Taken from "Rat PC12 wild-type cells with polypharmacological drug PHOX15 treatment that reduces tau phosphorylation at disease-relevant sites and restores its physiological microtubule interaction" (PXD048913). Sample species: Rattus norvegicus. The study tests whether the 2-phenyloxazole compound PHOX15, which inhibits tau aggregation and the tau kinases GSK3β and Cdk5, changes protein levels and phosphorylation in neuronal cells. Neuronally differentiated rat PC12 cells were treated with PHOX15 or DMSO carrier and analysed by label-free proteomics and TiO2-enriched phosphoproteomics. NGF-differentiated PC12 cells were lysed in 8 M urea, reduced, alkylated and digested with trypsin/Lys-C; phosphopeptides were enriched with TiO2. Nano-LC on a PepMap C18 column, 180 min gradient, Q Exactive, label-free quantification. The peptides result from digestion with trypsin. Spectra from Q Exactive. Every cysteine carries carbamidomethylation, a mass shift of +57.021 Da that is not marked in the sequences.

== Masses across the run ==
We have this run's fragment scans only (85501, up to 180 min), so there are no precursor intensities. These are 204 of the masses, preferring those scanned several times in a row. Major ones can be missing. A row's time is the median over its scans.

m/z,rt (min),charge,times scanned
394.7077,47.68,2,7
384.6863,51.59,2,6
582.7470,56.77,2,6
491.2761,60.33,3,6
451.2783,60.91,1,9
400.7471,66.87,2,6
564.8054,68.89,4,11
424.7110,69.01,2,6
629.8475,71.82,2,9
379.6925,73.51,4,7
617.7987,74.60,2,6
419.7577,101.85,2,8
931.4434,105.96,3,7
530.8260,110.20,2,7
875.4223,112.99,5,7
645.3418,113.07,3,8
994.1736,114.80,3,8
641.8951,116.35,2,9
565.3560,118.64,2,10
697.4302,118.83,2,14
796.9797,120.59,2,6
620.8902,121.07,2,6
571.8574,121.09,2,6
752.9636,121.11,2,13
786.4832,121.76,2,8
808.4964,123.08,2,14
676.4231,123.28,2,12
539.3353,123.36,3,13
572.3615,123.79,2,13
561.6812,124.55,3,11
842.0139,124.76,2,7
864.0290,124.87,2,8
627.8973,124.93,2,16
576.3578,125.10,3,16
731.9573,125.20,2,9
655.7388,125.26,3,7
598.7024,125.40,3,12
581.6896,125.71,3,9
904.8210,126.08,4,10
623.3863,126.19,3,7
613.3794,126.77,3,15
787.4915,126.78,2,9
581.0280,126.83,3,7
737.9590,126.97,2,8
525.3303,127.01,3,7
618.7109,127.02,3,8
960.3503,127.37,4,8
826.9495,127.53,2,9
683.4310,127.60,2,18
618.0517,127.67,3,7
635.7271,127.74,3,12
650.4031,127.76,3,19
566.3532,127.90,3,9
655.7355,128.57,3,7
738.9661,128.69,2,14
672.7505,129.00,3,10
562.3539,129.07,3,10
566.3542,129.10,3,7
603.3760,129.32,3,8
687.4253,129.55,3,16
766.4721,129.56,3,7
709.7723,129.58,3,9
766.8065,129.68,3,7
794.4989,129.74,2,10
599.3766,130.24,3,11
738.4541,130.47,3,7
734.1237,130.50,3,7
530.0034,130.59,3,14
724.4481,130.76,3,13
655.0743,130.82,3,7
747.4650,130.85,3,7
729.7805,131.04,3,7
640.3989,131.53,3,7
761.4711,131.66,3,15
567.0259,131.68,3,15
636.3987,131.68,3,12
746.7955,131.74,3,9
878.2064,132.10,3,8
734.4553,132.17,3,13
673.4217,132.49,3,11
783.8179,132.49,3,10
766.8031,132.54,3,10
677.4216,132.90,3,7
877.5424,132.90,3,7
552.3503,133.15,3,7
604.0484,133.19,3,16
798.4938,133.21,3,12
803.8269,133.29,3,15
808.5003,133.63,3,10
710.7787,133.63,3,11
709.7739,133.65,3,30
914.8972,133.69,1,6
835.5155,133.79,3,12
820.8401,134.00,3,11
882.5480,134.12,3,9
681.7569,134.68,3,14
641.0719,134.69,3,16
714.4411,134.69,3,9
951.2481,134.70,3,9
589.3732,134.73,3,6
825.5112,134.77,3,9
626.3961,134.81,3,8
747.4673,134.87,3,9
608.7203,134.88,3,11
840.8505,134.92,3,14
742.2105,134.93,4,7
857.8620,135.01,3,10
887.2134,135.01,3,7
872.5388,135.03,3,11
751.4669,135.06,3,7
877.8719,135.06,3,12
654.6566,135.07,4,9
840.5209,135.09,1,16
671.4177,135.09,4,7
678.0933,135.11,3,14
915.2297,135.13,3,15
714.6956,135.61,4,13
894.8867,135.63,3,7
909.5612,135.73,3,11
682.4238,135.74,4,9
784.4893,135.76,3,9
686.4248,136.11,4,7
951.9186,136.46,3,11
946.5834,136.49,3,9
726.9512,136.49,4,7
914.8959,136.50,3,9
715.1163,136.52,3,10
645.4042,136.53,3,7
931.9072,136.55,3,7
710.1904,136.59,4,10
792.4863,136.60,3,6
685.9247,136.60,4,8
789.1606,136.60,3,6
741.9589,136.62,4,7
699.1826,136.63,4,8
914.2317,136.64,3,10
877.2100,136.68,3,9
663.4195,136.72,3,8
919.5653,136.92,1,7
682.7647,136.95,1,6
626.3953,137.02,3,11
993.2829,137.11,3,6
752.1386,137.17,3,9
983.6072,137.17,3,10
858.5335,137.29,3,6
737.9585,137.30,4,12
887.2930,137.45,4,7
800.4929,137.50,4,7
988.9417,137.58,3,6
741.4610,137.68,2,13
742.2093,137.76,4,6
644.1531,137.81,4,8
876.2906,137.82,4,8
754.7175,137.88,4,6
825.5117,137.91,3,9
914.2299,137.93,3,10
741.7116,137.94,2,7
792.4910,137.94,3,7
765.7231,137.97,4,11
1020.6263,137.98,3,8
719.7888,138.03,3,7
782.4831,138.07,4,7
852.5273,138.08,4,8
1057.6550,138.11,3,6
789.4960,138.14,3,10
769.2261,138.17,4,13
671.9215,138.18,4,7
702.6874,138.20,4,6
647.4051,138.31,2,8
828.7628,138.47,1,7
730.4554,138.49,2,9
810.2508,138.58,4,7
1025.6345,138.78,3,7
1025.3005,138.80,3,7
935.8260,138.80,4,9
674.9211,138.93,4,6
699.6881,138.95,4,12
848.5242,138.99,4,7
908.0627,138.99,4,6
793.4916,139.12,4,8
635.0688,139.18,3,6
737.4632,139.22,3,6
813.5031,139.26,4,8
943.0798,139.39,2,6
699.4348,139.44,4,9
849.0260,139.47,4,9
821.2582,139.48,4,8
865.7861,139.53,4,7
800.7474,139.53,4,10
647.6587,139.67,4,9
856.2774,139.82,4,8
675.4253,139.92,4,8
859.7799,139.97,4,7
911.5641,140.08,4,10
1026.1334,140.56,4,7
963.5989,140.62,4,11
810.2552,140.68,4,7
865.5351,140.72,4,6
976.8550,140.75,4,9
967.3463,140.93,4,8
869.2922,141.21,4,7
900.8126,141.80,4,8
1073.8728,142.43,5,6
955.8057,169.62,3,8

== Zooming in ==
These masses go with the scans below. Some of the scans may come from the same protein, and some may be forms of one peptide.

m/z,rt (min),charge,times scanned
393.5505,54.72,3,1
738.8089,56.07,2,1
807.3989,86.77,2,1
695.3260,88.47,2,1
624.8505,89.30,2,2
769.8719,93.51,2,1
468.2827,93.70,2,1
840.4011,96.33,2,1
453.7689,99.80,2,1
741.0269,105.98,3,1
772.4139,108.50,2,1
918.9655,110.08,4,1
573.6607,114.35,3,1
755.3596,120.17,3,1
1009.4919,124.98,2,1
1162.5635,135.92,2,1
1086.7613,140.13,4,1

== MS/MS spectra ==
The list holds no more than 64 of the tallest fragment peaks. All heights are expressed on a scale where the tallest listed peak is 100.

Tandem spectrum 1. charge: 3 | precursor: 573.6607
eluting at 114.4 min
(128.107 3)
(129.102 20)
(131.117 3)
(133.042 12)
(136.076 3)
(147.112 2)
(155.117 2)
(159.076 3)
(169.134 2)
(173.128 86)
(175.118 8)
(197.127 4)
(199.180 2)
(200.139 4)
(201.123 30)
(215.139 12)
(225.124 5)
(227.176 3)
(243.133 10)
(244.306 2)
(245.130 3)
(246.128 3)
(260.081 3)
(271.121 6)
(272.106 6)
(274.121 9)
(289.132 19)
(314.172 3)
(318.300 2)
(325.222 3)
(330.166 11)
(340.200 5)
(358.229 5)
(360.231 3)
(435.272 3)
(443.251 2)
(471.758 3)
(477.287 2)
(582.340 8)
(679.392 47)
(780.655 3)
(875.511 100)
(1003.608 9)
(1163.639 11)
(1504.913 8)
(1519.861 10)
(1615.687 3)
Explained peaks: {"175.118": "y(1)", "435.272": "y(3)", "582.340": "y(4)", "679.392": "y(5)", "340.200": "y(5)^2+", "875.511": "y(7)", "1003.608": "y(8)", "1163.639": "y(9)", "201.123": "b(2)", "330.166": "b(3)", "443.251": "b(4)", "173.128": "a(2)", "169.134": "internal PV-28", "197.127": "internal PV", "199.180": "internal IL-28", "215.139": "internal LE-28", "225.124": "internal LE-18", "227.176": "internal IL", "243.133": "internal LE", "245.130": "internal PF", "246.128": "internal LC-28", "274.121": "internal LC", "289.132": "internal CK", "325.222": "internal KPV", "133.042": "imm. C(cam)"}
Top candidate: SLEILCKPVPFFLR
Certainty: 99%
Protein: Large ribosomal subunit protein uL15m (Mrpl15, A6JFJ5)

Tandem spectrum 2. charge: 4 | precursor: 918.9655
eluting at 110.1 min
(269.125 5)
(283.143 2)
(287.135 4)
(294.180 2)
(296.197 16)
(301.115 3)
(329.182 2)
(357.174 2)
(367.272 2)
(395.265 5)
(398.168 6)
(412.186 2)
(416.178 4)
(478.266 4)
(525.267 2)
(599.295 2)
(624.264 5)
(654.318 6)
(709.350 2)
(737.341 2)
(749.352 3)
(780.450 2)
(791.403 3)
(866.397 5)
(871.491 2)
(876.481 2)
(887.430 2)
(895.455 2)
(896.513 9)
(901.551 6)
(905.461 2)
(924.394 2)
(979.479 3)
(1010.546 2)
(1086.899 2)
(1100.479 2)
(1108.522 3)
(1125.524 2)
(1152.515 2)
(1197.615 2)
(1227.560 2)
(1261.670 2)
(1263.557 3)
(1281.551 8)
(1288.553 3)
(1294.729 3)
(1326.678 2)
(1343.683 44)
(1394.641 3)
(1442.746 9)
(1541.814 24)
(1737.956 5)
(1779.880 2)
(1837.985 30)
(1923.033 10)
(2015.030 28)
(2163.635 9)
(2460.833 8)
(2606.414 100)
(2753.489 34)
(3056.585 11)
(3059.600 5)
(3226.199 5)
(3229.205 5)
Explained peaks: {"294.180": "y(2)", "478.266": "y(4)", "905.461": "y(8)", "1343.683": "y(12)", "1442.746": "y(13)", "1541.814": "y(14)", "1737.956": "y(16)", "1923.033": "y(18)", "287.135": "b(3)", "416.178": "b(4)", "924.394": "b(9)", "1152.515": "b(11)", "1281.551": "b(12)", "1394.641": "b(13)", "887.430": "y(8)-18", "1326.678": "y(12)-17", "269.125": "b(3)-18", "398.168": "b(4)-18", "1263.557": "b(12)-18", "296.197": "internal PVV", "301.115": "internal DGQ", "357.174": "internal QDI", "395.265": "internal PVVV", "525.267": "internal PAQDI", "624.264": "internal PDPAQD"}
Top candidate: GQTEPDPAQDIELQLDGQPVVVPQGRPVACPSFK
Certainty: 90%
Protein: Poly [ADP-ribose] polymerase (Parp3, A0A8I5ZLL0)

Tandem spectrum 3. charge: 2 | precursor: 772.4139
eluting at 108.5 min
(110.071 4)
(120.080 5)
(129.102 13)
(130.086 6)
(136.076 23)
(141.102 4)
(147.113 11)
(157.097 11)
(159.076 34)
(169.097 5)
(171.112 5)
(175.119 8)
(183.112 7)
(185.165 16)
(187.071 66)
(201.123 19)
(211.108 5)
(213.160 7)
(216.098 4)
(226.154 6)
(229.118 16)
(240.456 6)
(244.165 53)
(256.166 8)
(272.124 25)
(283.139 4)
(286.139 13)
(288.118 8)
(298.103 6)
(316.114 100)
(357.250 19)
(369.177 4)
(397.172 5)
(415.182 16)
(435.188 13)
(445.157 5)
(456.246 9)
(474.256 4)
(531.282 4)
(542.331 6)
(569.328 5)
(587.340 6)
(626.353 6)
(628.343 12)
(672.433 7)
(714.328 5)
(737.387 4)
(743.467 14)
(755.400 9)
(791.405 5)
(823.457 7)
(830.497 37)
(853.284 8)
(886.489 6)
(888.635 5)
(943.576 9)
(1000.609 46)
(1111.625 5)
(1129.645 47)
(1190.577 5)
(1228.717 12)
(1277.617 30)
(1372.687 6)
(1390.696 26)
Explained peaks: {"147.113": "y(1)", "244.165": "y(2)", "357.250": "y(3)", "672.433": "y(6)", "743.467": "y(7)", "830.497": "y(8)", "943.576": "y(9)", "1000.609": "y(10)", "1129.645": "y(11)", "1228.717": "y(12)", "187.071": "b(2)", "316.114": "b(3)", "415.182": "b(4)", "714.328": "b(7)", "129.102": "y(1)-18", "130.086": "y(1)-17", "226.154": "y(2)-18", "1111.625": "y(11)-18", "298.103": "b(3)-18", "397.172": "b(4)-18", "159.076": "a(2)", "288.118": "a(3)", "171.112": "internal GL", "183.112": "internal LS-18", "201.123": "internal LS", "211.108": "internal EV-18", "229.118": "internal EV", "286.139": "internal VEG"}
Top candidate: DAEVEGLSATTLLPK
Certainty: 99%
Protein: Prenylated Rab acceptor protein 1 (Rabac1, O35394)

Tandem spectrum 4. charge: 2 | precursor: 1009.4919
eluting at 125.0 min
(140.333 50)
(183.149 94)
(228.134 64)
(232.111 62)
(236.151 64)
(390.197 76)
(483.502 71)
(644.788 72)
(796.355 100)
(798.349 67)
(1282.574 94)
Explained peaks: {"390.197": "y(4)", "796.355": "y(8)", "228.134": "b(2)"}
Top candidate: NLGPINQWWISGFDGGEK
Certainty: 60%
Alternative assignments: other (40%)
Protein: DNA (cytosine-5)-methyltransferase 1 (Dnmt1, Q9Z330), if the peptide is right

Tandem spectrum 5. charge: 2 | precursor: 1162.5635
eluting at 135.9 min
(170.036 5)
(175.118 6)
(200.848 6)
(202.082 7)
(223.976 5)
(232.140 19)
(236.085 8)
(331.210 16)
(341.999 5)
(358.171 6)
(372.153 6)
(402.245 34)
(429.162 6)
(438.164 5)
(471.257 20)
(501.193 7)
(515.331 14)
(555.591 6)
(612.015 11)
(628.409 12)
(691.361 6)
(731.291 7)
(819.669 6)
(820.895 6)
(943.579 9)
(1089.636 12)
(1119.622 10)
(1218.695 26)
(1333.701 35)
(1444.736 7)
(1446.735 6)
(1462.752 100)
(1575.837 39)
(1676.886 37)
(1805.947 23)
Explained peaks: {"175.118": "y(1)", "232.140": "y(2)", "331.210": "y(3)", "402.245": "y(4)", "515.331": "y(5)", "628.409": "y(6)", "1089.636": "y(10)", "1218.695": "y(11)", "1333.701": "y(12)", "1462.752": "y(13)", "1575.837": "y(14)", "1676.886": "y(15)", "1805.947": "y(16)", "1444.736": "y(13)-18", "372.153": "b(4)-18", "501.193": "b(5)-18", "731.291": "b(7)-18", "202.082": "internal NS"}
Top candidate: STNSEETIEDEFNTVLLAVGR
Certainty: 99%
Protein: Thioredoxin reductase 1, cytoplasmic (Txnrd1, O89049)

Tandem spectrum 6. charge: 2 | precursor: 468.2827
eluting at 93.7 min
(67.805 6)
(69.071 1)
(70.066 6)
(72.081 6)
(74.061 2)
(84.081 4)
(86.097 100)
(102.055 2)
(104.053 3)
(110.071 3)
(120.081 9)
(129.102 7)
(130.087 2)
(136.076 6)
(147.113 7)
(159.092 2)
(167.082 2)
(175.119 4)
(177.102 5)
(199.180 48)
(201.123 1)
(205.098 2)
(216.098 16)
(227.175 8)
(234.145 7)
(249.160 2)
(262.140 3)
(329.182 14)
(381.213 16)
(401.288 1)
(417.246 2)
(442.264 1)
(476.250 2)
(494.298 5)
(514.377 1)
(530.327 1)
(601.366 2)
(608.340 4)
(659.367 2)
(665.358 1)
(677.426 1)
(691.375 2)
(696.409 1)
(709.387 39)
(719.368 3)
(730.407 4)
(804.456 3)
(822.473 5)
Explained peaks: {"147.113": "y(1)", "234.145": "y(2)", "381.213": "y(3)", "494.298": "y(4)", "608.340": "y(5)", "709.387": "y(6)", "822.473": "y(7)", "227.175": "b(2)", "442.264": "b(4)", "129.102": "y(1)-18", "130.087": "y(1)-17", "691.375": "y(6)-18", "804.456": "y(7)-18", "199.180": "a(2)", "216.098": "internal TN", "329.182": "internal ITN", "476.250": "internal TNIF", "74.061": "imm. T", "84.081": "imm. K-17", "86.097": "imm. L/I", "120.081": "imm. F"}
Top candidate: LITNIFSK
Certainty: 99%
Protein: Poly [ADP-ribose] polymerase (Parp3, A0A8I5ZLL0)

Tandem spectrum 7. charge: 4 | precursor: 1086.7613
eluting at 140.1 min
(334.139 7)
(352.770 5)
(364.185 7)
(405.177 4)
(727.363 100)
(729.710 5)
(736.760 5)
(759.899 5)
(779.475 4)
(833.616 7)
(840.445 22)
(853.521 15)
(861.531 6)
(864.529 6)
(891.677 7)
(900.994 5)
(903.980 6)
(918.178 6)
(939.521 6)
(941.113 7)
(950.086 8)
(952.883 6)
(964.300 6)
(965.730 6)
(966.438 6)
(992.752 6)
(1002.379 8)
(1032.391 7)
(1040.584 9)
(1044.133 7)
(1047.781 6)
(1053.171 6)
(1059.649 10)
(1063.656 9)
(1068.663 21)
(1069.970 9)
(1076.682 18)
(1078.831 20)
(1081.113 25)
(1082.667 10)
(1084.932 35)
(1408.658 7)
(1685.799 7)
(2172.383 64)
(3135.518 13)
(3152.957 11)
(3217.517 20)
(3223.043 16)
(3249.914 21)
Explained peaks: {"727.363": "y(6)", "364.185": "y(6)^2+", "840.445": "y(7)", "939.521": "y(8)", "334.139": "b(3)", "405.177": "b(4)", "1408.658": "b(27)-18^2+"}
Top candidate: GFEALEALEEAMKNPTGDGQSLEELSSCFYTVIPHNFGR
Certainty: 60%
Alternative assignments: other (40%)
Protein: Poly [ADP-ribose] polymerase (Parp3, A0A8I5ZLL0), if the peptide is right

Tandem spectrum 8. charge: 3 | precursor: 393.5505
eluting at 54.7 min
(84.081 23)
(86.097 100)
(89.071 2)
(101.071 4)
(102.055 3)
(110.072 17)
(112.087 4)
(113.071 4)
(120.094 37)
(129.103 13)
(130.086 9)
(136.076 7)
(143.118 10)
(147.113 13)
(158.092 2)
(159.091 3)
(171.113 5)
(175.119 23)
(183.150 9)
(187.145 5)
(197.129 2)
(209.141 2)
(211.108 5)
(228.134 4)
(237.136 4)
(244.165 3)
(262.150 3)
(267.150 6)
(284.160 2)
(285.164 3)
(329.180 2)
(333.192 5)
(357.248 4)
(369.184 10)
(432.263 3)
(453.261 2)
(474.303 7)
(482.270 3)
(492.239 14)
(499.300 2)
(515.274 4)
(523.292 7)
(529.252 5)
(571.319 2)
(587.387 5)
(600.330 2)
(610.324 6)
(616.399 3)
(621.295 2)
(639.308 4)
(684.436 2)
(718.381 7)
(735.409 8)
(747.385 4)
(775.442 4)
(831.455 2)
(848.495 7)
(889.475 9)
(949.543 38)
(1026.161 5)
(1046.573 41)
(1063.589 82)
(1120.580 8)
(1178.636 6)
Explained peaks: {"147.113": "y(1)", "333.192": "y(2)", "432.263": "y(3)", "285.164": "y(4)^2+", "369.184": "b(3)", "482.270": "b(4)", "610.324": "b(5)", "747.385": "b(6)", "129.103": "y(1)-18", "130.086": "y(1)-17", "237.136": "b(2)-17", "1178.636": "parent", "84.081": "imm. K-17", "86.097": "imm. L/I", "101.071": "imm. Q", "110.072": "imm. H", "112.087": "imm. R-17", "159.091": "imm. W"}
Top candidate: RPDLQHVWK
Certainty: 99%
Protein: Poly [ADP-ribose] polymerase (Parp3, A0A8I5ZLL0)

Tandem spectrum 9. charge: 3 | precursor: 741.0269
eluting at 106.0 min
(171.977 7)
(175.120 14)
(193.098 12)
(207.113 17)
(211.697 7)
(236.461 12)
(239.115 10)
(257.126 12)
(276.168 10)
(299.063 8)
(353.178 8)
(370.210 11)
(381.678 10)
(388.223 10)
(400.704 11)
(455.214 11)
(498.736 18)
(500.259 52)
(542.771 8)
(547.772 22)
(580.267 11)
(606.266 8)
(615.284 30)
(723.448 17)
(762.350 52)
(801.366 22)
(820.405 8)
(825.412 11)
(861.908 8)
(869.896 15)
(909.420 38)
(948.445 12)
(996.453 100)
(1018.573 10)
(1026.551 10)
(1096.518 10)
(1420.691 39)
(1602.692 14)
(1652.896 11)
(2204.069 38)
Explained peaks: {"175.120": "y(1)", "276.168": "y(2)", "500.259": "y(4)", "615.284": "y(5)", "762.350": "y(6)", "381.678": "y(6)^2+", "909.420": "y(7)", "455.214": "y(7)^2+", "996.453": "y(8)", "498.736": "y(8)^2+", "801.366": "y(13)^2+", "869.896": "y(14)^2+", "257.126": "b(2)", "370.210": "b(3)", "239.115": "b(2)-18", "353.178": "b(3)-17", "948.445": "b(8)-17", "547.772": "b(9)-18^2+"}
Top candidate: QQILHSEEFLSFFDHSTR
Certainty: 99%
Protein: Cytoplasmic dynein 1 intermediate chain 2 (Dync1i2, Q62871)

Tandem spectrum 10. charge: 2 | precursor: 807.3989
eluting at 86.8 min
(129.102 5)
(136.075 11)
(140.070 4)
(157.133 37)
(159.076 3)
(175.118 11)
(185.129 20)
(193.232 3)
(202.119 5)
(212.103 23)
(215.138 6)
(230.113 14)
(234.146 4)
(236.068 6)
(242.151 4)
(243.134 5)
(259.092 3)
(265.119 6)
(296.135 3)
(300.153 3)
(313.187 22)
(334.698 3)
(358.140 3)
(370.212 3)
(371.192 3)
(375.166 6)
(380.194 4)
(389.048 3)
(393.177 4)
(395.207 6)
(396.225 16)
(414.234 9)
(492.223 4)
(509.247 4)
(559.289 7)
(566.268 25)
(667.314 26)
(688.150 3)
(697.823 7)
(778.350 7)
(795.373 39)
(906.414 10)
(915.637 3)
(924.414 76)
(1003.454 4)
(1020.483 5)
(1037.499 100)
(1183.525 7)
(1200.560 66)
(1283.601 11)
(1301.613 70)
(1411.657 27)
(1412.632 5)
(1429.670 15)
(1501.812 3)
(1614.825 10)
Explained peaks: {"175.118": "y(1)", "395.207": "y(3)", "509.247": "y(4)", "566.268": "y(5)", "667.314": "y(6)", "795.373": "y(7)", "924.414": "y(8)", "1037.499": "y(9)", "1200.560": "y(10)", "1301.613": "y(11)", "1429.670": "y(12)", "185.129": "b(2)", "313.187": "b(3)", "414.234": "b(4)", "492.223": "y(4)-17", "778.350": "y(7)-17", "906.414": "y(8)-18", "1020.483": "y(9)-17", "1183.525": "y(10)-17", "1283.601": "y(11)-18", "1411.657": "y(12)-18", "1412.632": "y(12)-17", "396.225": "b(4)-18", "559.289": "b(5)-18", "157.133": "a(2)", "159.076": "internal TG", "202.119": "internal QT-28", "212.103": "internal QT-18", "215.138": "internal LE-28", "230.113": "internal QT", "242.151": "internal IQ", "243.134": "internal LE", "265.119": "internal TY", "371.192": "internal LEQ", "375.166": "internal QTY-18", "393.177": "internal QTY", "136.075": "imm. Y"}
Top candidate: AIQTYLEQTGNGYR
Certainty: 99%
Protein: Poly [ADP-ribose] polymerase (Parp3, A0A8I5ZLL0)

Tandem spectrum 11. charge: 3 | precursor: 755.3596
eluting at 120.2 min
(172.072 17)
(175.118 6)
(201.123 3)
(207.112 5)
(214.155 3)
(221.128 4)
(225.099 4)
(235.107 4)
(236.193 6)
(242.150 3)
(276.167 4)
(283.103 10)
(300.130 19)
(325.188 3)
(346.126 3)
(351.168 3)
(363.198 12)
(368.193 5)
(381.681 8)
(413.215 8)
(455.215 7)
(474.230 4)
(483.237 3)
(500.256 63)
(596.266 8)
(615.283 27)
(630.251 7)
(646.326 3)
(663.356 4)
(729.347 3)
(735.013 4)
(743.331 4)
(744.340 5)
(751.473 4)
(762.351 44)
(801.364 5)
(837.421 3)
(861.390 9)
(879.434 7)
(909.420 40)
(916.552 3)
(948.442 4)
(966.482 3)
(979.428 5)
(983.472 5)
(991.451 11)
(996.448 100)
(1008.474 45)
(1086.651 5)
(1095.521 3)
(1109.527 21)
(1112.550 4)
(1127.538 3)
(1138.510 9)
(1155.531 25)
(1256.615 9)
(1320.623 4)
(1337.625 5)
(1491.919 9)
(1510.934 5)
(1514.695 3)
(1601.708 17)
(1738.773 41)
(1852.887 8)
Relative to scan 9, this peptide measures about 43.00 Da heavier. Shared peaks include that scan's y(4), y(5), y(6), y(6)^2+, y(7), y(7)^2+, y(8) and y(13)^2+. Moved by the same mass: that scan's b(2) to 300.130, b(3) to 413.215.
Explained peaks: {"175.118": "y(1)", "276.167": "y(2)", "363.198": "y(3)", "500.256": "y(4)", "615.283": "y(5)", "762.351": "y(6)", "381.681": "y(6)^2+", "909.420": "y(7)", "455.215": "y(7)^2+", "996.448": "y(8)", "1109.527": "y(9)", "1256.615": "y(10)", "1514.695": "y(12)", "1601.708": "y(13)", "801.364": "y(13)^2+", "1738.773": "y(14)", "172.072": "b(1)", "300.130": "b(2)", "413.215": "b(3)", "663.356": "b(5)", "879.434": "b(7)", "1008.474": "b(8)", "1155.531": "b(9)", "483.237": "y(4)-17", "744.340": "y(6)-18", "979.428": "y(8)-17", "861.390": "y(14)-17^2+", "283.103": "b(2)-17", "646.326": "b(5)-17", "991.451": "b(8)-17", "1138.510": "b(9)-17", "1337.625": "b(11)-18", "201.123": "internal LS", "207.112": "internal SF-28", "214.155": "internal QI-28", "225.099": "internal HS", "235.107": "internal SF", "242.150": "internal QI", "346.126": "internal SEE"}
Top candidate: [Carbamyl]-QQILHSEEFLSFFDHSTR
Certainty: 90%
Protein: Cytoplasmic dynein 1 intermediate chain 2 (Dync1i2, Q62871)

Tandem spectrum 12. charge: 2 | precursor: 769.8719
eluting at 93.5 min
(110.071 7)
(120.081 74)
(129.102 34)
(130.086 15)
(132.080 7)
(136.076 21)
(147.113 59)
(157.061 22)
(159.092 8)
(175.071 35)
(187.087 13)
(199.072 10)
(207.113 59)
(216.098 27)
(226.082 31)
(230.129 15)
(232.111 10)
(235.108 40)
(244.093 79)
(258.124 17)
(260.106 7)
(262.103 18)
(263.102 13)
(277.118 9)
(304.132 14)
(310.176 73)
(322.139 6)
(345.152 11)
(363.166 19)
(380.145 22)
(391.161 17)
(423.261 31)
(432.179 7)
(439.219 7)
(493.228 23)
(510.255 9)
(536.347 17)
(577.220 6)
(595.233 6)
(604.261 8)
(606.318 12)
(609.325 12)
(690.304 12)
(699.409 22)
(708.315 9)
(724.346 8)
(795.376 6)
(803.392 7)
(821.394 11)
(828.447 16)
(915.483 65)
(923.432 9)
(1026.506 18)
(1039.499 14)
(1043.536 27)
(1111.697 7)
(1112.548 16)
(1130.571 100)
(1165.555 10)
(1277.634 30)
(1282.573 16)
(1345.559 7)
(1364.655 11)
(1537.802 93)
Explained peaks: {"147.113": "y(1)", "310.176": "y(2)", "423.261": "y(3)", "536.347": "y(4)", "699.409": "y(5)", "828.447": "y(6)", "915.483": "y(7)", "1043.536": "y(8)", "1130.571": "y(9)", "1277.634": "y(10)", "1364.655": "y(11)", "175.071": "b(2)", "262.103": "b(3)", "129.102": "y(1)-18", "130.086": "y(1)-17", "1026.506": "y(8)-17", "1112.548": "y(9)-18", "157.061": "b(2)-18", "244.093": "b(3)-18", "391.161": "b(4)-18", "207.113": "internal SF-28", "216.098": "internal SQ", "235.108": "internal SF", "322.139": "internal SSF", "363.166": "internal FSQ", "380.145": "internal SEY", "493.228": "internal SEYL", "120.081": "imm. F", "136.076": "imm. Y"}
Top candidate: SSSFSQSEYLIYK
Certainty: 99%
Protein: Poly [ADP-ribose] polymerase (Parp3, A0A8I5ZLL0)

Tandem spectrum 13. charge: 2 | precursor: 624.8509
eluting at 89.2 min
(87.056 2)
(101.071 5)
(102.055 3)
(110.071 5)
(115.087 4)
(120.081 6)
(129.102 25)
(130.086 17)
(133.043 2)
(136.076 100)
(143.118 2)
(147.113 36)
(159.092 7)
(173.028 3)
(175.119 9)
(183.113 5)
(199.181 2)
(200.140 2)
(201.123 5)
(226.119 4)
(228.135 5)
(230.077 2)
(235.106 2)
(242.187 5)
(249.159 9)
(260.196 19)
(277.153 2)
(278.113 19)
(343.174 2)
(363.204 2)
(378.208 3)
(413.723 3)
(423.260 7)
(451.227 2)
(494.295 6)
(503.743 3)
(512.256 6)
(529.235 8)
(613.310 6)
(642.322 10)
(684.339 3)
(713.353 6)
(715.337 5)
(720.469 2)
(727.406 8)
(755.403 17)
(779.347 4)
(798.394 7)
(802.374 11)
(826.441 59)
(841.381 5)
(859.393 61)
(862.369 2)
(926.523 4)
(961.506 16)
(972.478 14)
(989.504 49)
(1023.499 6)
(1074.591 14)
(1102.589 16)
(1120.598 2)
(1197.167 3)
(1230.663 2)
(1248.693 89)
Explained peaks: {"147.113": "y(1)", "260.196": "y(2)", "423.260": "y(3)", "494.295": "y(4)", "720.469": "y(6)", "343.174": "b(3)", "529.235": "b(5)", "642.322": "b(6)", "755.403": "b(7)", "378.208": "b(7)^2+", "826.441": "b(8)", "413.723": "b(8)^2+", "989.504": "b(9)", "1102.589": "b(10)", "129.102": "y(1)-18", "130.086": "y(1)-17", "242.187": "y(2)-18", "972.478": "b(9)-17", "727.406": "a(7)", "961.506": "a(9)", "1074.591": "a(10)", "1248.693": "parent", "235.106": "internal AY", "249.159": "internal YL-28", "277.153": "internal YL", "102.055": "imm. E", "136.076": "imm. Y"}
Top candidate: GERADLIAYLK
Certainty: 99%
Protein: Cytochrome c, somatic (Cycs, P62898)
Likely co-fragmented peptide: GGYIGSTYFER (2+), giving y(1) 175.119, b(3) 278.113, y(3) 451.227, y(5) 715.337, y(6) 802.374, y(7) 859.393

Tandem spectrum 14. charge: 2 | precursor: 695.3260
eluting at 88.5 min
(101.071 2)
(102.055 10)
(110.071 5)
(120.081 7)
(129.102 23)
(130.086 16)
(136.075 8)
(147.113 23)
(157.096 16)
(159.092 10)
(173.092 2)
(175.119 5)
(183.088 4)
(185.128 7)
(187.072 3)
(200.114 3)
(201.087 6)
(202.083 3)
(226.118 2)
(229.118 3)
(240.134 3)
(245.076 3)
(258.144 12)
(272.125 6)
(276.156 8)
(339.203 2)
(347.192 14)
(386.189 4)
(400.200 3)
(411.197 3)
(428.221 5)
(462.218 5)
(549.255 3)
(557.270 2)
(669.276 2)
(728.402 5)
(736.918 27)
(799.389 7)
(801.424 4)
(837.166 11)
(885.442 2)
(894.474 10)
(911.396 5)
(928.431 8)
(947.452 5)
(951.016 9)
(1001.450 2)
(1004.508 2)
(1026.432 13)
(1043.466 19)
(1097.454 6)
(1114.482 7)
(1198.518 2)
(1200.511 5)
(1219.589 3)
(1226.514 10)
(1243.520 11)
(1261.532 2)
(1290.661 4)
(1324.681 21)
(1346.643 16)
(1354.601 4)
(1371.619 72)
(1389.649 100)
Explained peaks: -
Top candidate: unknown

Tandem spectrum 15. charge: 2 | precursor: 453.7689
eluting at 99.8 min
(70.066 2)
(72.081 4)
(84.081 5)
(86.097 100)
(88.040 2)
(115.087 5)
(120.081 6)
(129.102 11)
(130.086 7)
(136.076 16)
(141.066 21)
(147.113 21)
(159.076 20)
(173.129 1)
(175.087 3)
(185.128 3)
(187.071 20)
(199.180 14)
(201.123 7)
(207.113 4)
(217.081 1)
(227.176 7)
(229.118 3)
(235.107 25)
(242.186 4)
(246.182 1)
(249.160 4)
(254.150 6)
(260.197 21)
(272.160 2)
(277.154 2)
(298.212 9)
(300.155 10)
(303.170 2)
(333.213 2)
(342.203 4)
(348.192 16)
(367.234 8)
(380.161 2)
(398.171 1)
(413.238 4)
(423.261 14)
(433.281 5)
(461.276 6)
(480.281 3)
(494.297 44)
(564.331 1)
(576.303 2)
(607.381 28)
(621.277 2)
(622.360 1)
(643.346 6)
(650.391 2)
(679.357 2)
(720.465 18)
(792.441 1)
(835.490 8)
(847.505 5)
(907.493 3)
Relative to scan 13, the neutral mass is about 342.16 Da lighter. The peaks in common include scan 13's y(1), y(2), y(3), y(4) and y(6). Shifted by that mass: that scan's b(5) to 187.071 (b(2) here), b(6) to 300.155 (b(3) here), b(7) to 413.238 (b(4) here).
Explained peaks: {"147.113": "y(1)", "260.197": "y(2)", "423.261": "y(3)", "494.297": "y(4)", "607.381": "y(5)", "720.465": "y(6)", "835.490": "y(7)", "187.071": "b(2)", "300.155": "b(3)", "413.238": "b(4)", "129.102": "y(1)-18", "130.086": "y(1)-17", "242.186": "y(2)-18", "159.076": "a(2)", "272.160": "a(3)", "185.128": "internal IA", "199.180": "internal LI-28", "201.123": "internal DL-28", "207.113": "internal AY-28", "227.176": "internal LI", "229.118": "internal DL", "235.107": "internal AY", "249.160": "internal YL-28", "277.154": "internal YL", "298.212": "internal LIA", "342.203": "internal DLI", "348.192": "internal IAY", "461.276": "internal LIAY", "84.081": "imm. K-17", "86.097": "imm. L/I", "88.040": "imm. D", "136.076": "imm. Y"}
Top candidate: ADLIAYLK
Certainty: 99%
Protein: Cytochrome c, somatic (Cycs, P62898)

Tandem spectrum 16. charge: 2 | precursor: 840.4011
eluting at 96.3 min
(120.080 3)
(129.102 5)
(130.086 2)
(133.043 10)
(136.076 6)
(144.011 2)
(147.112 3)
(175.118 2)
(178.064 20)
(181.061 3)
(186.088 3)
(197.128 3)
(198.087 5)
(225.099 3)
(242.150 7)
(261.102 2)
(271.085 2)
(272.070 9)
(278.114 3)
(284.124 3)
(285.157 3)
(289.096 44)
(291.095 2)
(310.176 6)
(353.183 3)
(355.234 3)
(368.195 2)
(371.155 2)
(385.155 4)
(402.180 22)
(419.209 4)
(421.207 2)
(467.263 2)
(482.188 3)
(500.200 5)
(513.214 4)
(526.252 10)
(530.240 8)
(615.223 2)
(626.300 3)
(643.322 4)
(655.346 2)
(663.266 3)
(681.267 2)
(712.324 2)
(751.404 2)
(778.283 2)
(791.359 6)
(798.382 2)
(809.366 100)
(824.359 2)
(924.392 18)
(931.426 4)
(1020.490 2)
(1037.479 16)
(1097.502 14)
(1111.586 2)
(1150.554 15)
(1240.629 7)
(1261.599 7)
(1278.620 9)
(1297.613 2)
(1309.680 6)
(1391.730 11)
Explained peaks: {"147.112": "y(1)", "310.176": "y(2)", "526.252": "y(4)", "809.366": "y(7)", "924.392": "y(8)", "1037.479": "y(9)", "1150.554": "y(10)", "1278.620": "y(11)", "289.096": "b(2)", "402.180": "b(3)", "530.240": "b(4)", "643.322": "b(5)", "129.102": "y(1)-18", "130.086": "y(1)-17", "421.207": "y(3)-18", "791.359": "y(7)-18", "1261.599": "y(11)-17", "271.085": "b(2)-18", "272.070": "b(2)-17", "385.155": "b(3)-17", "513.214": "b(4)-17", "626.300": "b(5)-17", "133.043": "a(1)", "261.102": "a(2)", "242.150": "internal QL", "284.124": "internal PGE", "355.234": "internal LQL", "371.155": "internal PGES", "500.200": "internal PGESE", "663.266": "internal PGESEY", "136.076": "imm. Y"}
Top candidate: CQLQLLDPGESEYK
Certainty: 99%
Protein: Poly [ADP-ribose] polymerase (Parp3, A0A8I5ZLL0)

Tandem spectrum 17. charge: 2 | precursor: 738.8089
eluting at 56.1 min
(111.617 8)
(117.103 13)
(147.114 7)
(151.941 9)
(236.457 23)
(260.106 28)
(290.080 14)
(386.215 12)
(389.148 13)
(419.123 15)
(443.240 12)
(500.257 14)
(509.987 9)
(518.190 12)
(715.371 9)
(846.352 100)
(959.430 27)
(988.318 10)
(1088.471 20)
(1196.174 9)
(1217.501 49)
Explained peaks: {"386.215": "y(4)", "443.240": "y(5)", "500.257": "y(6)", "846.352": "y(9)", "959.430": "y(10)", "1088.471": "y(11)", "260.106": "b(2)", "389.148": "b(3)", "518.190": "b(4)", "290.080": "internal CE", "419.123": "internal CEE"}
Top candidate: VCEELGCEGGPGGR
Certainty: 90%
Protein: ATP-dependent RNA helicase DHX29 (Dhx29, D3ZHW0)

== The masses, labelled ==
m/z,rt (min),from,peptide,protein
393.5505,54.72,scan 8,RPDLQHVWK,Parp3
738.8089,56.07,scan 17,VCEELGCEGGPGGR,Dhx29
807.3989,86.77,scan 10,AIQTYLEQTGNGYR,Parp3
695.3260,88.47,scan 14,no label,-
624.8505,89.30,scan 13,GERADLIAYLK,Cycs
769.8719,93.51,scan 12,SSSFSQSEYLIYK,Parp3
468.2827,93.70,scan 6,LITNIFSK,Parp3
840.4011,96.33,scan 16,CQLQLLDPGESEYK,Parp3
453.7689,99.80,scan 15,ADLIAYLK,Cycs
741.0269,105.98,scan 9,QQILHSEEFLSFFDHSTR,Dync1i2
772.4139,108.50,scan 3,DAEVEGLSATTLLPK,Rabac1
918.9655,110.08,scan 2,GQTEPDPAQDIELQLDGQPVVVPQGRPVACPSFK,Parp3
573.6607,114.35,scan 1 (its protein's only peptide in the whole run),SLEILCKPVPFFLR,Mrpl15 (rests on one peptide)
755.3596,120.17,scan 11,[Carbamyl]-QQILHSEEFLSFFDHSTR,Dync1i2
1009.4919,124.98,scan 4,NLGPINQWWISGFDGGEK (uncertain),"Dnmt1, if the peptide is right"
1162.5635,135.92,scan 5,STNSEETIEDEFNTVLLAVGR,Txnrd1
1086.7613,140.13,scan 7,GFEALEALEEAMKNPTGDGQSLEELSSCFYTVIPHNFGR (uncertain),"Parp3, if the peptide is right"

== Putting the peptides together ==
- Scans 2, 6, 8, 10, 12 and 16: 6 peptides of Poly [ADP-ribose] polymerase (Parp3, A0A8I5ZLL0). These scans cover residues 185-192, 317-353 and 466-512 of its 526 residues. Scan 7 may belong here too.
- Scans 13 and 15: 2 peptides of Cytochrome c, somatic (Cycs, P62898). These scans cover residues 90-100 of its 105 residues.